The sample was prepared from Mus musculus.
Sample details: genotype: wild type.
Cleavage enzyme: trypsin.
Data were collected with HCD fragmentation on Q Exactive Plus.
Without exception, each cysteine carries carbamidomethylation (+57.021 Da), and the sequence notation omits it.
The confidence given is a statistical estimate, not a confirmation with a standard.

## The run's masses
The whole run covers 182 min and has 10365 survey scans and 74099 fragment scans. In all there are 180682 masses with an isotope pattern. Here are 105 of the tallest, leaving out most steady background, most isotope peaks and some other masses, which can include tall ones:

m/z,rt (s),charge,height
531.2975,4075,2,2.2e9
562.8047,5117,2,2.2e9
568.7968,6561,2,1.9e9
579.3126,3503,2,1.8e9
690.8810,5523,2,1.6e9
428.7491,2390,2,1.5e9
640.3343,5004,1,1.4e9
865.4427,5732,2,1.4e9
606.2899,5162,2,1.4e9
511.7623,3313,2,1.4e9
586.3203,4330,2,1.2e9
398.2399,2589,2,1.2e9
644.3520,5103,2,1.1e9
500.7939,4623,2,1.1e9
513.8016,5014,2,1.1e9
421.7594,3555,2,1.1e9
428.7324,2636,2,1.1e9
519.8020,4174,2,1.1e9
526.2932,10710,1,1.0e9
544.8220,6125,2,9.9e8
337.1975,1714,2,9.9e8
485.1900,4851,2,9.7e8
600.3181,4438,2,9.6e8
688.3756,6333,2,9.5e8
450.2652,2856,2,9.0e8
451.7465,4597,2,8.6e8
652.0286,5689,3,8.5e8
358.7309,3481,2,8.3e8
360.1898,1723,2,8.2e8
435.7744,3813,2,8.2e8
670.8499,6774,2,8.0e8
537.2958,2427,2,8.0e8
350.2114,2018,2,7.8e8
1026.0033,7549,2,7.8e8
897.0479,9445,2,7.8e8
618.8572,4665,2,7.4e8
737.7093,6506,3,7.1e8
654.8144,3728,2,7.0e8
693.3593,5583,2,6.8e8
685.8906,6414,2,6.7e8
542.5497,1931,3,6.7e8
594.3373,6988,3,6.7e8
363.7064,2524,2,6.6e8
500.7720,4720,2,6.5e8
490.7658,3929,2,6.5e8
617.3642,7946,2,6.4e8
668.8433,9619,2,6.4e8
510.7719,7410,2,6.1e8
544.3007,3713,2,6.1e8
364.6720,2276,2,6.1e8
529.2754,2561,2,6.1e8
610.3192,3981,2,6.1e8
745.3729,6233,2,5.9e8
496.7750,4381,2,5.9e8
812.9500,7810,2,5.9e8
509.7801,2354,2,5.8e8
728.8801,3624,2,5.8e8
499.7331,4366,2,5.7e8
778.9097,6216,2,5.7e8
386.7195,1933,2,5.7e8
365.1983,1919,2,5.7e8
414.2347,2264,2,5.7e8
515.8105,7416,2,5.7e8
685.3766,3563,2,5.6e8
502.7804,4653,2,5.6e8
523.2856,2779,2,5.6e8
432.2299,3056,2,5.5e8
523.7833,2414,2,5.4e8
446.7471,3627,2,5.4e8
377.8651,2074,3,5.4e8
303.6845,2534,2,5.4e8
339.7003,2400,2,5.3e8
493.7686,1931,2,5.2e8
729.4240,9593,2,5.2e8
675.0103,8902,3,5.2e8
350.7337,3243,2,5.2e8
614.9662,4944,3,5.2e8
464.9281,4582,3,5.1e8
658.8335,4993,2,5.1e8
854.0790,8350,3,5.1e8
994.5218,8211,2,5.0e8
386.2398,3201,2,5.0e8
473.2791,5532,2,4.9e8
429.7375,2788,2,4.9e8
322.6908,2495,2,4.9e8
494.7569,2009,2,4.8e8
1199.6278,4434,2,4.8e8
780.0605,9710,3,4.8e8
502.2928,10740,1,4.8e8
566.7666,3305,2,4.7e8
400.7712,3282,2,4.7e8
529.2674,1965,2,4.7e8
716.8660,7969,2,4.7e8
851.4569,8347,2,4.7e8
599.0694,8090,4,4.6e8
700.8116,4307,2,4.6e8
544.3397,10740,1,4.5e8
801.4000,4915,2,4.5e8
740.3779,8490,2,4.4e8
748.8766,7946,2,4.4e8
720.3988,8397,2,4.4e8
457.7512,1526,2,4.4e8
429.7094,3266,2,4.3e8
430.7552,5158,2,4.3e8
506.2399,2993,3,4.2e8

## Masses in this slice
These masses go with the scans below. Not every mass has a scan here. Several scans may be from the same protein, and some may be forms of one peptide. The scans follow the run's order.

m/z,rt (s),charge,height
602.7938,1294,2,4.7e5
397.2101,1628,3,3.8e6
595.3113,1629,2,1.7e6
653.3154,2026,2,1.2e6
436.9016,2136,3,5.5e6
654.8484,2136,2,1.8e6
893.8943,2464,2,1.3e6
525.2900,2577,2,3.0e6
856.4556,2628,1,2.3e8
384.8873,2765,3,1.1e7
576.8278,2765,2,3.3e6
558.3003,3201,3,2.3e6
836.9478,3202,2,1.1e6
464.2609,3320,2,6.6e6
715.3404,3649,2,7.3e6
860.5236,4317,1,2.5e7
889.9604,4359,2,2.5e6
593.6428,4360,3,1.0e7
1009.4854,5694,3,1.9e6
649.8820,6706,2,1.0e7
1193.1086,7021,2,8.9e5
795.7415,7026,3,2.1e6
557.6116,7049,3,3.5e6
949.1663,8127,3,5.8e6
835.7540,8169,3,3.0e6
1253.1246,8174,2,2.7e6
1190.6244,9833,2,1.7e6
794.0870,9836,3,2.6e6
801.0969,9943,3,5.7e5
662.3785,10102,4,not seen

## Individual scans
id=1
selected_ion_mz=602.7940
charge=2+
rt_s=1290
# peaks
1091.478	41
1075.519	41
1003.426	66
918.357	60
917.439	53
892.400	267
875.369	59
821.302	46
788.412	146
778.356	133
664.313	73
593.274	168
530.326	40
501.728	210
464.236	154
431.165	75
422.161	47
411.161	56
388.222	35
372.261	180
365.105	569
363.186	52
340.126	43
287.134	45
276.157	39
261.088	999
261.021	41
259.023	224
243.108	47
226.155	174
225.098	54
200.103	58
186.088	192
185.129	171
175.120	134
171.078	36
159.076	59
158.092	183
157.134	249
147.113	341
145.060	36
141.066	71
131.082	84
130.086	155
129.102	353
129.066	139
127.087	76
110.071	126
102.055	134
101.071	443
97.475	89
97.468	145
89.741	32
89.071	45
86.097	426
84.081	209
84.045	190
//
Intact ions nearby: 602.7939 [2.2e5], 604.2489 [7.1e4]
Assignments: 101.071 -> imm. Q, 86.097 -> imm. L/I, 129.102 -> y1-H2O, 147.113 -> y1, 892.400 -> y8, 157.134 -> a2, 501.728 -> y9-H2O^2+, 84.081 -> imm. K-NH3, 84.045 -> imm. E-H2O, 185.129 -> b2, 593.274 -> y5, 130.086 -> y1-NH3, 464.236 -> y4, 102.055 -> imm. E, 778.356 -> y7, 664.313 -> y6, 1003.426 -> y9-NH3, 875.369 -> y8-NH3, 363.186 -> y3, 276.157 -> y2
ID: LAQNNAETSEK
Probability correct: 99%
Protein: Rap1 GTPase-GDP dissociation stimulator 1 (Rap1gds1, E9Q912)

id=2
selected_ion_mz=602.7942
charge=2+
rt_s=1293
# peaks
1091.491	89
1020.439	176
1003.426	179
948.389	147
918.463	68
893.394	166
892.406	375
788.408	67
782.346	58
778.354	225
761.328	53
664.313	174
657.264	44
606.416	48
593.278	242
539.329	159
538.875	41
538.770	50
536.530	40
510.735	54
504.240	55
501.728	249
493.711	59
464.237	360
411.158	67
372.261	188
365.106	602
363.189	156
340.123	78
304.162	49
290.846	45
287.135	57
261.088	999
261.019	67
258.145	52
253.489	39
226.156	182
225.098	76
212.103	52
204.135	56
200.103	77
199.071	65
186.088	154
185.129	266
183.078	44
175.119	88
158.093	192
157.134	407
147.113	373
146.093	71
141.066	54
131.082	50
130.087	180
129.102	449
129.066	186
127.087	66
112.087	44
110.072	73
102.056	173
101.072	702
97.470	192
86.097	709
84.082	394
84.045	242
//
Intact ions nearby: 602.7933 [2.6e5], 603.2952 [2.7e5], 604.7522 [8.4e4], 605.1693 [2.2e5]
The same precursor as scan 1 and at about the same time. Recurring here: that scan's b2, y1, y3, y4, y5, y6, y7 and y8.
Assignments: 86.097 -> imm. L/I, 101.072 -> imm. Q, 129.102 -> y1-H2O, 157.134 -> a2, 84.082 -> imm. K-NH3, 892.406 -> y8, 147.113 -> y1, 464.237 -> y4, 185.129 -> b2, 501.728 -> y9-H2O^2+, 593.278 -> y5, 84.045 -> imm. E-H2O, 778.354 -> y7, 130.087 -> y1-NH3, 1003.426 -> y9-NH3, 664.313 -> y6, 102.056 -> imm. E, 363.189 -> y3, 1091.491 -> y10, 510.735 -> y9^2+, 761.328 -> y7-NH3, 258.145 -> y2-H2O
ID: LAQNNAETSEK
Probability correct: 99%
Protein: Rap1 GTPase-GDP dissociation stimulator 1 (Rap1gds1, E9Q912)

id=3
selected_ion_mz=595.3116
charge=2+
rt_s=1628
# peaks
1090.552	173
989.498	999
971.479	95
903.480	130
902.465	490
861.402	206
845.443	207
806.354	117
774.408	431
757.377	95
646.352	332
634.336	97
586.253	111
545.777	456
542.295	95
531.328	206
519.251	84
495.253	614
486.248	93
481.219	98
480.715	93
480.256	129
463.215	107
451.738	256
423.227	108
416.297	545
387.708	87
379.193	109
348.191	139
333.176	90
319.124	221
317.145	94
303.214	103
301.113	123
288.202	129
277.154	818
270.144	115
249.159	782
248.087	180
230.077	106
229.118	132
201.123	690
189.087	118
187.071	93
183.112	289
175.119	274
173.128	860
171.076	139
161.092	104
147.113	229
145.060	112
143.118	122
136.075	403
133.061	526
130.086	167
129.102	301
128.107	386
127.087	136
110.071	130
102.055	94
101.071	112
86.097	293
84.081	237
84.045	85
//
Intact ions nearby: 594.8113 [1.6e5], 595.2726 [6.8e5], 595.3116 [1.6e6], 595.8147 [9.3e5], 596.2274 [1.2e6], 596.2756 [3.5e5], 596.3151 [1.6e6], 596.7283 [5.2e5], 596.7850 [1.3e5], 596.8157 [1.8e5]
Assignments: 989.498 -> y9, 173.128 -> a2, 201.123 -> b2, 495.253 -> y9^2+, 416.297 -> y3, 902.465 -> y8, 545.777 -> y10^2+, 774.408 -> y6, 646.352 -> y5, 129.102 -> y1-H2O, 86.097 -> imm. L/I, 183.112 -> b2-H2O, 451.738 -> y8^2+, 84.081 -> imm. K-NH3, 147.113 -> y1, 845.443 -> y7, 531.328 -> y4, 1090.552 -> y10, 130.086 -> y1-NH3, 171.076 -> internal TS-H2O, 229.118 -> internal DL, 189.087 -> internal TS, 270.144 -> b3-H2O, 101.071 -> imm. Q, 145.060 -> internal SG, 379.193 -> y6-NH3^2+, 423.227 -> y7^2+, 161.092 -> internal TS-CO, 303.214 -> y2, 757.377 -> y6-NH3, 317.145 -> internal TSGA, 486.248 -> y9-H2O^2+, 387.708 -> y6^2+, 84.045 -> imm. Q-NH3
ID: VTSGAQDDLRK
Probability correct: 99%
Protein: Mitochondrial inner membrane m-AAA protease component paraplegin (Spg7, Q3ULF4)

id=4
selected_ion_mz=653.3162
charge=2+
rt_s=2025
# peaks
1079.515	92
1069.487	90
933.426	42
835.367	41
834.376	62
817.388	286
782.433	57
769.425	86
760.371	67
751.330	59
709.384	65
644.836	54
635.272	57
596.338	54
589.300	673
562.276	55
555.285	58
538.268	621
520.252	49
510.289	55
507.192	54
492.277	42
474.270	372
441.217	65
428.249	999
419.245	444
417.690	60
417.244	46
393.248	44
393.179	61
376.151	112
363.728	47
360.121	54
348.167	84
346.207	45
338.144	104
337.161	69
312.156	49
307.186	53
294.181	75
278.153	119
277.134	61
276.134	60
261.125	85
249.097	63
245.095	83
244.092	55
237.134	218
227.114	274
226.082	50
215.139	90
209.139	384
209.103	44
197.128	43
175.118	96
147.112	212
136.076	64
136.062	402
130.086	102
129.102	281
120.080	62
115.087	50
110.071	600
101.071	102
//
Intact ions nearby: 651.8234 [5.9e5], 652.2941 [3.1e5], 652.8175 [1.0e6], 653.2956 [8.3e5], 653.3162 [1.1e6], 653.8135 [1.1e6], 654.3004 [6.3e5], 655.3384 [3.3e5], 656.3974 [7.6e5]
Assignments: 428.249 -> internal VTVQ, 538.268 -> y5-NH3, 110.071 -> imm. H, 209.139 -> a2, 227.114 -> y2, 237.134 -> b2, 338.144 -> y3-NH3, 101.071 -> imm. Q, 1079.515 -> b10, 1069.487 -> y10, 348.167 -> b3-H2O, 337.161 -> y3-H2O, 834.376 -> b8-H2O, 417.690 -> b8-H2O^2+, 751.330 -> b7, 555.285 -> y5, 209.103 -> y2-H2O, 933.426 -> b9-H2O, 835.367 -> b8-NH3
ID: HVEDGNVTVQHA
Probability correct: 35%
Alternatives: something else - 65%
Protein: Rap1 GTPase-GDP dissociation stimulator 1 (Rap1gds1, E9Q912), if the peptide is right

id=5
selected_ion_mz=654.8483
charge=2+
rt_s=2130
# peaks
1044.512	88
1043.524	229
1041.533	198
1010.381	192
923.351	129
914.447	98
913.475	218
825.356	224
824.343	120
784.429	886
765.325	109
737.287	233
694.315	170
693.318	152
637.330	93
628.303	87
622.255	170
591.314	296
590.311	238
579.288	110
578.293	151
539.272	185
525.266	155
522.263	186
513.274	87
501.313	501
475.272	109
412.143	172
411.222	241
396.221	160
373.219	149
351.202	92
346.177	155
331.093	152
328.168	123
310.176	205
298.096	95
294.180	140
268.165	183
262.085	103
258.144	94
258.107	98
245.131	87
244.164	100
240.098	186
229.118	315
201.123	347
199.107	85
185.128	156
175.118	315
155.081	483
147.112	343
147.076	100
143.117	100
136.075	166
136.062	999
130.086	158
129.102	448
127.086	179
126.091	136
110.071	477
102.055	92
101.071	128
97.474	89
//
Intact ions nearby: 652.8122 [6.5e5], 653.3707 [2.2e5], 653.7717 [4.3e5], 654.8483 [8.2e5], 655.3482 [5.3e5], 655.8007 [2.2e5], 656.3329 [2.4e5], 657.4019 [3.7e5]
Assignments: 784.429 -> y7, 501.313 -> y4, 155.081 -> b2, 175.118 -> y1, 913.475 -> y8, 1041.533 -> y9, 268.165 -> b3, 127.086 -> a2, 396.221 -> b4, 525.266 -> b5, 373.219 -> y3, 101.071 -> imm. Q, 102.055 -> imm. E
ID: PGIQEPADKPTR
Probability correct: 99%
Protein: Protein SCAI (Scai, Q8C8N2)

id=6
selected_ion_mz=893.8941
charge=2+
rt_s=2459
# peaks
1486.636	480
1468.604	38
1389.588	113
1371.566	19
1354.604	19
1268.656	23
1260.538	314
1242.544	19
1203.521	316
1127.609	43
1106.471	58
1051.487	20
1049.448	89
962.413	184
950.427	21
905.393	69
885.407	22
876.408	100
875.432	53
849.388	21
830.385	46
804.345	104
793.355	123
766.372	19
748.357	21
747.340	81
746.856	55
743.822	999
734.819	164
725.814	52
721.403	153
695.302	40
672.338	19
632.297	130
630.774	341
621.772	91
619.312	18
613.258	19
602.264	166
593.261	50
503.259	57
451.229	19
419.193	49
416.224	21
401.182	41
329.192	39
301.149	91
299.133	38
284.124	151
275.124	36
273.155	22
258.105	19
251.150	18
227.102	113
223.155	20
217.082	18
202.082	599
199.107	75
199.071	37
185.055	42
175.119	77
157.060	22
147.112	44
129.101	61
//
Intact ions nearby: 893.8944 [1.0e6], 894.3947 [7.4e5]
Assignments: 743.822 -> y16^2+, 202.082 -> b2, 1486.636 -> y16, 630.774 -> y14^2+, 1203.521 -> y13, 1260.538 -> y14, 962.413 -> y10, 602.264 -> y13^2+, 734.819 -> y16-H2O^2+, 284.124 -> b3-NH3, 632.297 -> y6, 793.355 -> y17^2+, 227.102 -> internal PE, 1389.588 -> y15, 804.345 -> y8, 621.772 -> y14-H2O^2+, 301.149 -> b3, 1049.448 -> y11, 175.119 -> y1, 199.107 -> internal PE-CO, 905.393 -> y9, 1106.471 -> y12, 503.259 -> y5, 593.261 -> y13-H2O^2+, 185.055 -> b2-NH3, 695.302 -> y15^2+, 329.192 -> y3, 299.133 -> internal GPGS, 199.071 -> internal ES-H2O, 273.155 -> a3, 416.224 -> y4, 1371.566 -> b15, 217.082 -> internal ES
ID: SNVPEGPGSGTGDESSGPR
Probability correct: 99%
Protein: Spectrin beta chain (Sptbn2, Q68FG2)

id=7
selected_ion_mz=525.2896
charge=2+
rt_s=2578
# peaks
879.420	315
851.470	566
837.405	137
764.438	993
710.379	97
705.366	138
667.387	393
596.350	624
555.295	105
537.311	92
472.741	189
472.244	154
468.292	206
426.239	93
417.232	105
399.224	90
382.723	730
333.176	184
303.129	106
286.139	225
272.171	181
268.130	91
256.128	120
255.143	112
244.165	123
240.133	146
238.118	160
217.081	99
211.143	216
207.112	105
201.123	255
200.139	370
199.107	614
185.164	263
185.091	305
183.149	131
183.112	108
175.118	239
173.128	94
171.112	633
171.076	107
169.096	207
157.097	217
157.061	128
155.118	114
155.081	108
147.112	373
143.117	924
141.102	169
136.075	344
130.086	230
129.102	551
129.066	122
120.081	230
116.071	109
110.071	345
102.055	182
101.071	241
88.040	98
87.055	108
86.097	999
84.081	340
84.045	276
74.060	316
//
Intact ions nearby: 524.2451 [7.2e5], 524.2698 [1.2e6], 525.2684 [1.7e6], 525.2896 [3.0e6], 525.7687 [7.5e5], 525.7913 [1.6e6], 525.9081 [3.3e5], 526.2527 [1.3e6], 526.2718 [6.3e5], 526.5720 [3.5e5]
Assignments: 764.438 -> y8, 382.723 -> y8^2+, 171.112 -> a2, 596.350 -> y6, 199.107 -> b2, 851.470 -> y9, 667.387 -> y7, 74.060 -> a1, 175.118 -> y1, 286.139 -> b3, 468.292 -> y4, 272.171 -> y2, 238.118 -> internal SPA-H2O, 240.133 -> internal PAA, 256.128 -> internal SPA, 255.143 -> y2-NH3, 417.232 -> y9-H2O^2+, 426.239 -> y9^2+, 268.130 -> b3-H2O
ID: TPSPAAGPVPR
Probability correct: 99%
Protein: Inactive phospholipase C-like protein 2 (Plcl2, Q8K394)

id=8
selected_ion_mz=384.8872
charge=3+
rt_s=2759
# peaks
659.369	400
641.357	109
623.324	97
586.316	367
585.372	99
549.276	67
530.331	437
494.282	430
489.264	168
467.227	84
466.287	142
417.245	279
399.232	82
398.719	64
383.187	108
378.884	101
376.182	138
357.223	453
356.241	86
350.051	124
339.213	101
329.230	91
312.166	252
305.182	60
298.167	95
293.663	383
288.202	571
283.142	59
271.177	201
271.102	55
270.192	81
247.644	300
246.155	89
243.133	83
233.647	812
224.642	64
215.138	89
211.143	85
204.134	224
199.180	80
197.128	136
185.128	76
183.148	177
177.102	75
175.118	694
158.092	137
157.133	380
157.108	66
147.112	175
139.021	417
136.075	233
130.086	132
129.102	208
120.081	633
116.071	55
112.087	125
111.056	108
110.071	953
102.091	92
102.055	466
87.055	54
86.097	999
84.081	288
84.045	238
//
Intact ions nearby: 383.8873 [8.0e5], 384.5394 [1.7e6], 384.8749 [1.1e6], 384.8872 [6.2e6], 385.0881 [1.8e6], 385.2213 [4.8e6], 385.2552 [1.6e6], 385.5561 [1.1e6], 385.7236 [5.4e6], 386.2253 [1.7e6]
Assignments: 86.097 -> imm. L/I, 110.071 -> imm. H, 175.118 -> y1, 288.202 -> y2, 102.055 -> imm. E, 357.223 -> b3, 530.331 -> y4, 494.282 -> b4, 659.369 -> y5, 247.644 -> b4^2+, 417.245 -> y3, 312.166 -> b5^2+, 84.045 -> imm. E-H2O, 271.177 -> y2-NH3, 466.287 -> a4, 158.092 -> y1-NH3, 112.087 -> imm. R-NH3, 641.357 -> y5-H2O, 339.213 -> b3-H2O, 378.884 -> prec-H2O^3+, 623.324 -> b5, 329.230 -> a3, 215.138 -> internal EL-CO, 467.227 -> internal LSHE, 243.133 -> internal EL, 399.232 -> y3-H2O, 270.192 -> b2, 157.108 -> y1-H2O, 398.719 -> y6^2+
ID: RLSHELELR
Probability correct: 99%
Protein: Spectrin beta chain (Sptbn2, Q68FG2)

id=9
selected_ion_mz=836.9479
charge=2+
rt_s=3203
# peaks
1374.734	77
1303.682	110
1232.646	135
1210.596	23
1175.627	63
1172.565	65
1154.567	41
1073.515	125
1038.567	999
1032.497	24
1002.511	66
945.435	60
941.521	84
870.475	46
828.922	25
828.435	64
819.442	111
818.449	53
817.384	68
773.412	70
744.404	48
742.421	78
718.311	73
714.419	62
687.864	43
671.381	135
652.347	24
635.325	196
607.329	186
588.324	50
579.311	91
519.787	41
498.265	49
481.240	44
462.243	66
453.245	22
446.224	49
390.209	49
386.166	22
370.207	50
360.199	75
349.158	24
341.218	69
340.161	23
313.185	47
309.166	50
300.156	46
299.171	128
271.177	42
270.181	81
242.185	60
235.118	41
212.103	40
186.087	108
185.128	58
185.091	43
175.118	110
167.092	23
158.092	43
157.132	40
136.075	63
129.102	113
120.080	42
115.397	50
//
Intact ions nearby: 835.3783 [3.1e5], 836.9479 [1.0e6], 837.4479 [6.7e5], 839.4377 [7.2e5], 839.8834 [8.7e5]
Assignments: 1038.567 -> y10, 635.325 -> b7, 607.329 -> a7, 671.381 -> y6, 1232.646 -> y12, 299.171 -> b3, 1303.682 -> y13, 175.118 -> y1, 186.087 -> b2, 579.311 -> y11-H2O^2+, 941.521 -> y9, 742.421 -> y7, 1002.511 -> b11, 828.435 -> prec-NH3^2+, 1175.627 -> y11, 185.128 -> internal AL, 370.207 -> b4, 498.265 -> b6, 390.209 -> y3, 744.404 -> y15^2+, 313.185 -> internal LAAG, 870.475 -> y8, 481.240 -> b6-NH3, 158.092 -> a2, 687.864 -> y14^2+, 271.177 -> a3, 235.118 -> internal HP, 519.787 -> y10^2+, 157.132 -> internal AL-CO, 652.347 -> y13^2+
ID: NALAAGHPAQAPAINTR
Probability correct: 99%
Protein: Spectrin beta chain (Sptbn2, Q68FG2)

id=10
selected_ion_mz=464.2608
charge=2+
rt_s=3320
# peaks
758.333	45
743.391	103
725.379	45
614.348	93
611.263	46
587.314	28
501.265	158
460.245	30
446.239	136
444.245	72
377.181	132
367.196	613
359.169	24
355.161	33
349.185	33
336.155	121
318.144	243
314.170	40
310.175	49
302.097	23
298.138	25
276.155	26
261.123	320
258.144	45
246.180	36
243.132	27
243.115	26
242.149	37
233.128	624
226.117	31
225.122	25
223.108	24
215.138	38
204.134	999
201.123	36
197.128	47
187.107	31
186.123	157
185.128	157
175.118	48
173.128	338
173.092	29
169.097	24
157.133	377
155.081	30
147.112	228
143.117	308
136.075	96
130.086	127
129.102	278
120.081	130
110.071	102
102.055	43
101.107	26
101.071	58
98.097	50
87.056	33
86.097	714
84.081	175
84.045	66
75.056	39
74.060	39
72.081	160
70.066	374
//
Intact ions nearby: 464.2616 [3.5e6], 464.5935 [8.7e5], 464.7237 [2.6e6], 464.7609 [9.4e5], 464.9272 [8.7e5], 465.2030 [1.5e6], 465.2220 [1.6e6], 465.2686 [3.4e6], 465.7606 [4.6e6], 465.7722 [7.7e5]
Assignments: 86.097 -> imm. L/I, 157.133 -> a2, 70.066 -> imm. P, 129.102 -> y1-H2O, 147.112 -> y1, 84.081 -> imm. K-NH3, 501.265 -> y5, 185.128 -> b2, 130.086 -> y1-NH3, 743.391 -> y7, 614.348 -> y6, 444.245 -> y4, 84.045 -> imm. E-H2O, 258.144 -> y2-H2O, 725.379 -> y7-H2O, 102.055 -> imm. E, 314.170 -> b3, 355.161 -> internal GPAE, 226.117 -> internal GPA, 276.155 -> y2, 101.107 -> imm. K, 298.138 -> internal PAE
ID: ALELGPAEK
Probability correct: 99%
Protein: Rap1 GTPase-GDP dissociation stimulator 1 (Rap1gds1, E9Q912)

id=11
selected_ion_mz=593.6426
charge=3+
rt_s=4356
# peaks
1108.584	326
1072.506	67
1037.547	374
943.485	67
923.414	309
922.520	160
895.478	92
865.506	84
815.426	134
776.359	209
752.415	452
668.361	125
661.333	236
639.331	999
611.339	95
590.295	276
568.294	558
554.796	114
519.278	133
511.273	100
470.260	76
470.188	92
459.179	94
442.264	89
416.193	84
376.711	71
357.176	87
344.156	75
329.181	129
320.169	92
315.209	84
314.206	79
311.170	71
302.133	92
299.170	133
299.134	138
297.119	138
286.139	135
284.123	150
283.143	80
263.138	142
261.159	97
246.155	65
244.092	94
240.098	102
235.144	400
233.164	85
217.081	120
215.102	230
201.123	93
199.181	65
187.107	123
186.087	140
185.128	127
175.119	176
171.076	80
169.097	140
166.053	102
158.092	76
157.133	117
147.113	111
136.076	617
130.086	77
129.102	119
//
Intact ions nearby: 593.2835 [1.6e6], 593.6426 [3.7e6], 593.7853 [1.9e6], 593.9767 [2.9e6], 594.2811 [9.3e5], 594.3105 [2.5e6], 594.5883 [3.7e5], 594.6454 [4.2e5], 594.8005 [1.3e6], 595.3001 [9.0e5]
Assignments: 639.331 -> y7, 568.294 -> y6, 752.415 -> y8, 1037.547 -> y11, 1108.584 -> y12, 215.102 -> b2, 175.119 -> y1, 922.520 -> y10, 284.123 -> b3-H2O, 186.087 -> internal AN, 286.139 -> internal N[Deamidated]GL, 299.170 -> internal NAL, 519.278 -> y11^2+, 185.128 -> internal AL, 187.107 -> a2, 157.133 -> internal AL-CO, 554.796 -> y12^2+, 511.273 -> y5, 611.339 -> y13^2+, 244.092 -> internal AN[Deamidated]G, 302.133 -> b3, 470.188 -> b5-NH3, 320.169 -> y7^2+, 357.176 -> internal LAN[Deamidated]G, 865.506 -> y9, 158.092 -> y1-NH3, 344.156 -> internal SANA, 376.711 -> y8^2+, 246.155 -> y2
ID: VDSANALAN[Deamidated]GLIAGGHAAR
Probability correct: 99%
Protein: Spectrin beta chain (Sptbn2, Q68FG2)

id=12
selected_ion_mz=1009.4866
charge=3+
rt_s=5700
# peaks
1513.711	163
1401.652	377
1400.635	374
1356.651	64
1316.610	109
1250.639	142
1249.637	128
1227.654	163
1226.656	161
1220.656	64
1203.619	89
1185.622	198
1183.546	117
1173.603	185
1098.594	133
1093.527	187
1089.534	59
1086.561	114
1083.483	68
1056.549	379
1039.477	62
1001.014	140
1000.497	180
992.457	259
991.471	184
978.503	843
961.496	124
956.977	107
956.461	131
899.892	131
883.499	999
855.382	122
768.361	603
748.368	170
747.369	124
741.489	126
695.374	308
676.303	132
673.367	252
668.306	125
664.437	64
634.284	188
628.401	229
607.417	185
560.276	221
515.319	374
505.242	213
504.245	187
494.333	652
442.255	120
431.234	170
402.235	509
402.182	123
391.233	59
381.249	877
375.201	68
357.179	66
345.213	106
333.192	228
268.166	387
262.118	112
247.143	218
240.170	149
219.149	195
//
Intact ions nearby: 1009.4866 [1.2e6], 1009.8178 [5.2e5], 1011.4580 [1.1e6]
Assignments: 883.499 -> y7, 695.374 -> b7, 673.367 -> y5, 560.276 -> y4, 1185.622 -> y10, 431.234 -> y3, 1513.711 -> prec^2+, 1250.639 -> b13 isotope, 1098.594 -> y9, 1249.637 -> b13, 961.496 -> b10-NH3, 442.255 -> y7^2+, 1316.610 -> y24^2+
ID: LPPSTQAPSVN[Deamidated]GVCTDTDSSQPLLEQQR
Probability correct: 70%
Alternatives: something else - 30%
Protein: Spectrin beta chain (Sptbn2, Q68FG2), if the peptide is right

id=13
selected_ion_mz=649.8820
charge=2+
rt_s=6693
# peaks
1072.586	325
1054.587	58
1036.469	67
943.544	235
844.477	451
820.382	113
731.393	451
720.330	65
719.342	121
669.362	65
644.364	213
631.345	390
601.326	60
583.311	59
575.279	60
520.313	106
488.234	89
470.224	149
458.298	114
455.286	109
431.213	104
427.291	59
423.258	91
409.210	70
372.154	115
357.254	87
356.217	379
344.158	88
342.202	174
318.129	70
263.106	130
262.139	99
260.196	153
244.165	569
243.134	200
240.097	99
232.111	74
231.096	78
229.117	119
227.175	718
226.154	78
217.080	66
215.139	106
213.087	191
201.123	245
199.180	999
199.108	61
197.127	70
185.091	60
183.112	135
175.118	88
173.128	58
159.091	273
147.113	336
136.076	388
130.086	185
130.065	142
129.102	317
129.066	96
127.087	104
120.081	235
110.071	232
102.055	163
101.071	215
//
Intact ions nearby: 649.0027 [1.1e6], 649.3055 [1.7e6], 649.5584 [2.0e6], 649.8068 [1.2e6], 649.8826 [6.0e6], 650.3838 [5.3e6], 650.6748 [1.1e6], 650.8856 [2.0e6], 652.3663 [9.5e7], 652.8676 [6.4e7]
Assignments: 199.180 -> a2, 227.175 -> b2, 244.165 -> y2, 844.477 -> y8, 731.393 -> y7, 356.217 -> b3, 147.113 -> y1, 1072.586 -> y10, 129.102 -> y1-H2O, 201.123 -> internal LS, 943.544 -> y9, 644.364 -> y6, 243.134 -> internal LE, 213.087 -> internal ET-H2O, 130.086 -> y1-NH3, 342.202 -> internal LEV, 102.055 -> imm. E, 183.112 -> internal LS-H2O, 229.117 -> internal EV, 458.298 -> y4, 455.286 -> b4, 215.139 -> internal TL, 231.096 -> internal ET, 226.154 -> y2-H2O, 197.127 -> internal TL-H2O, 427.291 -> a4, 173.128 -> internal LS-CO
ID: LLEVLSGETLPK
Probability correct: 99%
Protein: Spectrin beta chain (Sptbn2, Q68FG2)

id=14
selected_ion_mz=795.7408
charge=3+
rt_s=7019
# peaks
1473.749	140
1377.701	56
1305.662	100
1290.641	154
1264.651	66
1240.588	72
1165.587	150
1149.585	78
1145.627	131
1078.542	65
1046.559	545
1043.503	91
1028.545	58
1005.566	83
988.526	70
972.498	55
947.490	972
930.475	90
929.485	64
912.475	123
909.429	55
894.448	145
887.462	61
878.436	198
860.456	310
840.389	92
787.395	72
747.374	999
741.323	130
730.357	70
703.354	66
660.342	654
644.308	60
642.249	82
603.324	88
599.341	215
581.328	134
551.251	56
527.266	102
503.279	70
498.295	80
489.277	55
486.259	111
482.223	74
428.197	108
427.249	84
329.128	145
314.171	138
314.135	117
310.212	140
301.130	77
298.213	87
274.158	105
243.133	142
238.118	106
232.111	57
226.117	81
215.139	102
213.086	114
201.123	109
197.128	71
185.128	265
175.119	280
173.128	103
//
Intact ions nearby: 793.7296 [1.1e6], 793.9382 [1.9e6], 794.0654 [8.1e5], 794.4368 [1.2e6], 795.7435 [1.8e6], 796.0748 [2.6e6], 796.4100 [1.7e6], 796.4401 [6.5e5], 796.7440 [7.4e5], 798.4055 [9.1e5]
Assignments: 747.374 -> y7, 947.490 -> y9, 660.342 -> y6, 1046.559 -> y10, 860.456 -> y8, 175.119 -> y1, 185.128 -> b2, 599.341 -> b6, 329.128 -> internal PAC, 894.448 -> b9-H2O, 243.133 -> internal LE, 1473.749 -> y14, 314.171 -> internal LEA, 581.328 -> b6-H2O, 1145.627 -> y11, 912.475 -> b9, 314.135 -> internal TPD, 213.086 -> internal PD, 201.123 -> internal SL, 428.197 -> internal PACV, 173.128 -> internal SL-CO, 215.139 -> internal LE-CO, 527.266 -> internal PACVV, 1305.662 -> y12, 603.324 -> y5, 298.213 -> b3, 498.295 -> b5, 482.223 -> internal PDTPA, 1240.588 -> b12, 929.485 -> y9-H2O, 1028.545 -> y10-H2O, 489.277 -> y4
ID: ALLEATPDTPACVVSLSGNQSVR
Probability correct: 99%
Protein: ATP-dependent 6-phosphofructokinase, liver type (Pfkl, P12382)

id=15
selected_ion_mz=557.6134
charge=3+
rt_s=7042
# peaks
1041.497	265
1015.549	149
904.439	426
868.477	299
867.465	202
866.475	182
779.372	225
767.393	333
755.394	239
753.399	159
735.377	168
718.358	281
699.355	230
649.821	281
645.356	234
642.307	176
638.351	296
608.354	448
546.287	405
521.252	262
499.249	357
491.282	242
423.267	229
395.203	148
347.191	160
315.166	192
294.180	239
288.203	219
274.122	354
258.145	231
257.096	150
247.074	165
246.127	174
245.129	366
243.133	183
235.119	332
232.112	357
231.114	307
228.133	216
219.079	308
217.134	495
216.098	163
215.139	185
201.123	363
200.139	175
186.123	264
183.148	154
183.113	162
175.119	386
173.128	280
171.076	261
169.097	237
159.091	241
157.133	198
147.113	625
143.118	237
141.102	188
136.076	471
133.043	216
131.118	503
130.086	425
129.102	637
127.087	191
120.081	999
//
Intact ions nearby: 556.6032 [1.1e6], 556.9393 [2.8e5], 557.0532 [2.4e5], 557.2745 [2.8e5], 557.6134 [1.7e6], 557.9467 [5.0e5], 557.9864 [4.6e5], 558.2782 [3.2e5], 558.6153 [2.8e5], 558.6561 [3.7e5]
Assignments: 129.102 -> y1-H2O, 147.113 -> y1, 904.439 -> y7, 130.086 -> y1-NH3, 274.122 -> b2, 649.821 -> y11^2+, 718.358 -> y6, 1041.497 -> y8, 521.252 -> y8^2+, 159.091 -> imm. W, 258.145 -> y2-H2O, 699.355 -> y12^2+, 779.372 -> y13^2+, 133.043 -> imm. C(cam), 246.127 -> a2, 347.191 -> y3, 395.203 -> internal GSLH
ID: LCVGSLHWLEEAEK
Probability correct: 99%
Protein: Tetratricopeptide repeat protein 7B (Ttc7b, E9Q6P5)

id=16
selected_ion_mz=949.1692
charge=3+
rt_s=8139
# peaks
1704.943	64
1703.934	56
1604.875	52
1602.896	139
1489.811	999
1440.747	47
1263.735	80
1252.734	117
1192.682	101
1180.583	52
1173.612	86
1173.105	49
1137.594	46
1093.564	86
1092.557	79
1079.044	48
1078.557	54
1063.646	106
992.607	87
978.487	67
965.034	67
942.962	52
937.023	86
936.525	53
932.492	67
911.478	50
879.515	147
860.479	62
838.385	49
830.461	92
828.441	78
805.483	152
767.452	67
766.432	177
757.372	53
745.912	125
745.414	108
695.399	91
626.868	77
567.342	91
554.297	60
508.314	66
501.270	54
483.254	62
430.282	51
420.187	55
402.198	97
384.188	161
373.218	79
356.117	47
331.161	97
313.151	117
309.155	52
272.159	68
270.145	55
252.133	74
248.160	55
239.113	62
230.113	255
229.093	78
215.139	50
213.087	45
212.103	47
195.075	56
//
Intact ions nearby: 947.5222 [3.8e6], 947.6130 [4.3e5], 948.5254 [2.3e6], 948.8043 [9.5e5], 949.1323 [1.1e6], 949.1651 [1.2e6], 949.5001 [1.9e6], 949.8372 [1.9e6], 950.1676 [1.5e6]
Assignments: 1489.811 -> y14, 230.113 -> b2, 766.432 -> y7, 384.188 -> b4-H2O, 879.515 -> y8, 1602.896 -> y15, 745.912 -> y14^2+ isotope, 313.151 -> b3-H2O, 745.414 -> y14^2+, 1063.646 -> y10, 1192.682 -> y11, 331.161 -> b3, 402.198 -> b4, 695.399 -> y6, 567.342 -> y5, 992.607 -> y9, 1173.612 -> y23^2+ isotope, 937.023 -> y18^2+ isotope, 1263.735 -> y12, 252.133 -> internal PAT-H2O, 272.159 -> internal TAV, 965.034 -> y19^2+, 1704.943 -> y16 isotope, 483.254 -> b5-H2O, 554.297 -> b6-H2O, 1703.934 -> y16, 270.145 -> internal PAT, 501.270 -> b5, 936.525 -> y18^2+, 430.282 -> y4, 215.139 -> internal TL, 1173.105 -> y23^2+, 212.103 -> b2-H2O, 1137.594 -> y22^2+, 213.087 -> b2-NH3
ID: TQTAVASEEGPATLPEAEALLAQHAALR
Probability correct: 90%
Protein: Spectrin beta chain (Sptbn2, Q68FG2)

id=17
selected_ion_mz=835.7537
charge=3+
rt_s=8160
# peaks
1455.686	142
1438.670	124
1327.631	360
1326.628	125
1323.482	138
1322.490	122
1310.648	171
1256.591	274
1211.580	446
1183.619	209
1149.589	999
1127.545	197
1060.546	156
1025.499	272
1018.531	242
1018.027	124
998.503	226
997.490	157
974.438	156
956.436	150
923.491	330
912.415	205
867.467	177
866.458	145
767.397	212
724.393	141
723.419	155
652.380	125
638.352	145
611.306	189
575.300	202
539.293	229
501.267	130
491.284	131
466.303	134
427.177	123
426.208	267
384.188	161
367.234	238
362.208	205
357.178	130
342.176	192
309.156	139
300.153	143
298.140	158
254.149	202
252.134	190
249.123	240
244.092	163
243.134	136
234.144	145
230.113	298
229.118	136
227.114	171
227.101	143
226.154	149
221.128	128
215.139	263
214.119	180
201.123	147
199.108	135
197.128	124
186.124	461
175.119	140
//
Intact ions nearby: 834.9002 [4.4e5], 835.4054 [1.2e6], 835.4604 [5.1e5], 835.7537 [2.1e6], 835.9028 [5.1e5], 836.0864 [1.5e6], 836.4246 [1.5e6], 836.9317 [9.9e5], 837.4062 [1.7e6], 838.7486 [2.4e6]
Relative to scan 16, the neutral mass is about 340.25 Da lighter. Shared peaks include that scan's b2 and b5. Moved by the same mass, divided by the ion's charge: scan 16's y12 to 923.491 (y9 here), y14 to 1149.589 (y11 here), y14^2+ to 575.300 (y11^2+ here).
Assignments: 1149.589 -> y11, 923.491 -> y9, 230.113 -> b2, 426.208 -> y4, 539.293 -> y5, 362.208 -> y7^2+, 575.300 -> y11^2+, 611.306 -> internal PEAEAL, 227.114 -> y2, 384.188 -> b4-H2O, 298.140 -> internal PEA, 974.438 -> b10, 723.419 -> y7, 956.436 -> b10-H2O, 501.267 -> b5, 652.380 -> y6
ID: TQTAVASEEGPATLPEAEALLAQHA
Probability correct: 90%
Protein: Spectrin beta chain (Sptbn2, Q68FG2)

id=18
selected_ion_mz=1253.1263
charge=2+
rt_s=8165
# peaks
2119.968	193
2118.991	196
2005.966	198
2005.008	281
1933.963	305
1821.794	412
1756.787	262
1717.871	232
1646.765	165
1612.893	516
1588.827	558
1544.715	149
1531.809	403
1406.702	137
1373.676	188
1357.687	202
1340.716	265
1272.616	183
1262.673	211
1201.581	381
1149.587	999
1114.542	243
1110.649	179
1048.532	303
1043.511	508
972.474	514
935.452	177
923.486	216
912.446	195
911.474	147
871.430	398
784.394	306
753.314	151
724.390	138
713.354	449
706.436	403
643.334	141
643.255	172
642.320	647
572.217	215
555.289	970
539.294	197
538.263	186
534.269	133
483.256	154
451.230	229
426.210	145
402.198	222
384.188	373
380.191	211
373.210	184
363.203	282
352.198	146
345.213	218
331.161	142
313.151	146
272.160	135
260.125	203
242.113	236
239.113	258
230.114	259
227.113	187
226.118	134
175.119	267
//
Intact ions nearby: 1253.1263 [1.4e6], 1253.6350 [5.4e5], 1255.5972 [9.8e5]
The same neutral mass as scan 17, at another charge and at about the same time. Recurring here: that scan's b2, y2, y4, y5, y9 and y11.
Assignments: 1149.587 -> y11, 1588.827 -> y16, 1531.809 -> y15, 384.188 -> b4-H2O, 1933.963 -> y19, 2005.008 -> y20, 230.114 -> b2, 1717.871 -> y17, 402.198 -> b4, 923.486 -> y9, 1262.673 -> y12, 539.294 -> y5, 227.113 -> y2, 483.256 -> b5-H2O, 313.151 -> b3-H2O, 426.210 -> y4, 331.161 -> b3, 272.160 -> internal TAV, 226.118 -> internal GPA
ID: TQTAVASEEGPATLPEAEALLAQHA
Probability correct: 99%
Protein: Spectrin beta chain (Sptbn2, Q68FG2)

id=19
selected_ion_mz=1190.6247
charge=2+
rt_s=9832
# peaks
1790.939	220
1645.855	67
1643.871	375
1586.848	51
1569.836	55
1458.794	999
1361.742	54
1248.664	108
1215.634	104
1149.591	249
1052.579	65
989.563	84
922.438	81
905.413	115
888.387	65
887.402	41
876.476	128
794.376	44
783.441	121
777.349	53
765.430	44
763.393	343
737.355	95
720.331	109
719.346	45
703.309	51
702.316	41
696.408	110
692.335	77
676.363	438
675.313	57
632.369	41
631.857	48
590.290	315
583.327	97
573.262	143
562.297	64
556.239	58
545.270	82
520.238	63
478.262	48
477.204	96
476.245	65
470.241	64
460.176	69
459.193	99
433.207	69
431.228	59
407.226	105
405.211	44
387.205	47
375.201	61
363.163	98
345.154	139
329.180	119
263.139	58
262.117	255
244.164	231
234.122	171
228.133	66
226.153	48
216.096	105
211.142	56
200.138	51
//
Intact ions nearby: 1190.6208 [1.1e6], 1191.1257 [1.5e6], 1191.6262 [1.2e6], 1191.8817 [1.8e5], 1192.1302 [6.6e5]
Assignments: 1458.794 -> y13, 676.363 -> y6, 1643.871 -> y15, 763.393 -> y7, 590.290 -> b5, 262.117 -> b2, 1149.591 -> y10, 244.164 -> y2, 1790.939 -> y16, 234.122 -> a2, 573.262 -> b5-NH3, 345.154 -> b3-H2O, 876.476 -> y8, 329.180 -> internal TNL, 905.413 -> b8-NH3, 696.408 -> internal PLVCLL, 720.331 -> b6-NH3, 1248.664 -> y11, 216.096 -> internal TN, 407.226 -> y3, 459.193 -> b4-H2O, 363.163 -> b3, 583.327 -> internal PLVCL, 477.204 -> b4, 737.355 -> b6, 989.563 -> y9, 922.438 -> b8, 460.176 -> b4-NH3, 433.207 -> internal PTAY, 228.133 -> internal NL, 476.245 -> internal FTNL, 562.297 -> a5, 470.241 -> internal PLVC, 375.201 -> internal NLF, 211.142 -> internal PL, 1569.836 -> y14-NH3, 1361.742 -> y12, 777.349 -> b7-NH3, 1586.848 -> y14, 200.138 -> internal NL-CO, 226.153 -> y2-H2O, 478.262 -> y4, 387.205 -> internal CLL, 719.346 -> b6-H2O, 794.376 -> b7
ID: NFTNLFGQPLVCLLSPTAYPK
Probability correct: 99%
Protein: Protein SCAI (Scai, Q8C8N2)

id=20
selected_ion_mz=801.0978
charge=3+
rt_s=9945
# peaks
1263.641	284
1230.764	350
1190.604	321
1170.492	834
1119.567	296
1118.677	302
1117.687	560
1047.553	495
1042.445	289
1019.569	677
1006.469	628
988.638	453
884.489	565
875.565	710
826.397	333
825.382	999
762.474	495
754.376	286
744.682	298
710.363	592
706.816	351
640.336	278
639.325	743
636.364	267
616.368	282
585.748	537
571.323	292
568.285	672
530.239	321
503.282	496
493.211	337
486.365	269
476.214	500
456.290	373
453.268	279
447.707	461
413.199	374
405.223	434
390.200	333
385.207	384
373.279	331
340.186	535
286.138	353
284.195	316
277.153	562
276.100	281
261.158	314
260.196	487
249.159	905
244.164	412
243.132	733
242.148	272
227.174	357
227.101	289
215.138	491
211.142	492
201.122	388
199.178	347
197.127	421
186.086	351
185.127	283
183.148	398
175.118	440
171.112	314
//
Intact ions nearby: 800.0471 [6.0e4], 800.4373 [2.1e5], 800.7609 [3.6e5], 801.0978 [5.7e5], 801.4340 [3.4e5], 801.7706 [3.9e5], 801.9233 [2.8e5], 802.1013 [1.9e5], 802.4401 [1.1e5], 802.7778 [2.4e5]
Assignments: 249.159 -> a2, 884.489 -> y8, 277.153 -> b2, 1047.553 -> y9, 1119.567 -> b19-NH3^2+, 636.364 -> y6
ID: YLLYKPTFSQLYTFLAASFK
Probability correct: 60%
Alternatives: something else - 40%
Protein: Protein SCAI (Scai, Q8C8N2), if the peptide is right

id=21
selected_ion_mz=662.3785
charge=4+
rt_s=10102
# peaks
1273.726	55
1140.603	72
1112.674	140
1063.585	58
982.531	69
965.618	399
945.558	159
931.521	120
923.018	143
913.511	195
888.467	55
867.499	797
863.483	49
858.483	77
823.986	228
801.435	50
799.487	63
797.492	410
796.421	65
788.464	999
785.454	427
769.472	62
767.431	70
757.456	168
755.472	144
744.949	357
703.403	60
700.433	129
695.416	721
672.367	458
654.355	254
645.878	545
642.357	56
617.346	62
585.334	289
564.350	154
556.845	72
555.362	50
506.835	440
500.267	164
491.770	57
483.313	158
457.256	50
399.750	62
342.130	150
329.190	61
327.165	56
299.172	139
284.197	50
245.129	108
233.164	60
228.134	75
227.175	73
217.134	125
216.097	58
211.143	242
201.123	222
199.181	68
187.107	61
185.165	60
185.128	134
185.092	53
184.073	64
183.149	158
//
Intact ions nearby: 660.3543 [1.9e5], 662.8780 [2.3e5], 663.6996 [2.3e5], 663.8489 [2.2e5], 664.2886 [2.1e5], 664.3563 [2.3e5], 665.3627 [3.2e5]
Assignments: 788.464 -> y14^2+, 867.499 -> y16^2+, 695.416 -> y12^2+, 645.878 -> y11^2+, 672.367 -> b6, 506.835 -> y9^2+, 785.454 -> b7, 744.949 -> y13^2+, 585.334 -> b5, 654.355 -> b6-H2O, 823.986 -> y15^2+, 201.123 -> internal IS, 913.511 -> b8, 757.456 -> a7, 483.313 -> y4-H2O, 564.350 -> y10^2+, 923.018 -> y17-NH3^2+, 185.128 -> internal IA, 931.521 -> y17^2+, 858.483 -> y16-H2O^2+, 227.175 -> internal LI, 1140.603 -> b11-H2O, 767.431 -> b7-H2O, 982.531 -> b9-H2O, 199.181 -> internal LI-CO, 769.472 -> y7-NH3, 187.107 -> internal SV, 216.097 -> internal QS, 491.770 -> b9-H2O^2+, 1273.726 -> y11-NH3, 457.256 -> b8^2+
ID: SDRLISLQSASVVYDLLTIALGRR
Probability correct: 90%
Protein: Tetratricopeptide repeat protein 7B (Ttc7b, E9Q6P5)

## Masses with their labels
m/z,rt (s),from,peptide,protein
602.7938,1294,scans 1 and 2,LAQNNAETSEK,Rap1gds1
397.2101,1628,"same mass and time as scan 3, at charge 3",VTSGAQDDLRK,Spg7
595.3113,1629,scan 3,VTSGAQDDLRK,Spg7
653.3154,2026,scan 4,HVEDGNVTVQHA (only a guess),"Rap1gds1, if the peptide is right"
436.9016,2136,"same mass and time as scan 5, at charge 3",PGIQEPADKPTR,Scai
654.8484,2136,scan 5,PGIQEPADKPTR,Scai
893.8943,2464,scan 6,SNVPEGPGSGTGDESSGPR,Sptbn2
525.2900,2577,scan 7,TPSPAAGPVPR,Plcl2
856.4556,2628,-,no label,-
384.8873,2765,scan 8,RLSHELELR,Sptbn2
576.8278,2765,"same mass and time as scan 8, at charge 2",RLSHELELR,Sptbn2
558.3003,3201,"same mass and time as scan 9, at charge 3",NALAAGHPAQAPAINTR,Sptbn2
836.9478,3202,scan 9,NALAAGHPAQAPAINTR,Sptbn2
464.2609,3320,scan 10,ALELGPAEK,Rap1gds1
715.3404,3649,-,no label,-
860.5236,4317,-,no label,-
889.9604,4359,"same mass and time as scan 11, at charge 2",VDSANALAN[Deamidated]GLIAGGHAAR,Sptbn2
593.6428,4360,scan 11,VDSANALAN[Deamidated]GLIAGGHAAR,Sptbn2
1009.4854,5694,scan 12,LPPSTQAPSVN[Deamidated]GVCTDTDSSQPLLEQQR (uncertain),"Sptbn2, if the peptide is right"
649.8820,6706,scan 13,LLEVLSGETLPK,Sptbn2
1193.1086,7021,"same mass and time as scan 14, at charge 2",ALLEATPDTPACVVSLSGNQSVR,Pfkl
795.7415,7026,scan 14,ALLEATPDTPACVVSLSGNQSVR,Pfkl
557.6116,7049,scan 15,LCVGSLHWLEEAEK,Ttc7b
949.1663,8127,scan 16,TQTAVASEEGPATLPEAEALLAQHAALR,Sptbn2
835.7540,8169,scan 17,TQTAVASEEGPATLPEAEALLAQHA,Sptbn2
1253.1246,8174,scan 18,TQTAVASEEGPATLPEAEALLAQHA,Sptbn2
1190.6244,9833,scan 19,NFTNLFGQPLVCLLSPTAYPK,Scai
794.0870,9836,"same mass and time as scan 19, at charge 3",NFTNLFGQPLVCLLSPTAYPK,Scai
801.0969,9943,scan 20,YLLYKPTFSQLYTFLAASFK (uncertain),"Scai, if the peptide is right"
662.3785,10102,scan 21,SDRLISLQSASVVYDLLTIALGRR,Ttc7b

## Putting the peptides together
- Scans 1, 2 and 10: 2 peptides of Rap1 GTPase-GDP dissociation stimulator 1 (Rap1gds1, E9Q912). These scans cover residues 34-44 and 519-527 of its 607 residues. Scan 4 may belong here too.
- Scans 5 and 19: 2 peptides of Protein SCAI (Scai, Q8C8N2). These scans cover residues 318-329 and 443-463 of its 606 residues. Scan 20 may belong here too.
- Scans 6, 8, 9, 11, 13, 16, 17 and 18: 7 peptides of Spectrin beta chain (Sptbn2, Q68FG2). These scans cover residues 94-105, 1023-1039, 1084-1111, 1572-1580, 1751-1769 and 2161-2179 of its 2388 residues. Scan 12 may belong here too.
- Scans 15 and 21: 2 peptides of Tetratricopeptide repeat protein 7B (Ttc7b, E9Q6P5). These scans cover residues 353-376 and 440-453 of its 843 residues.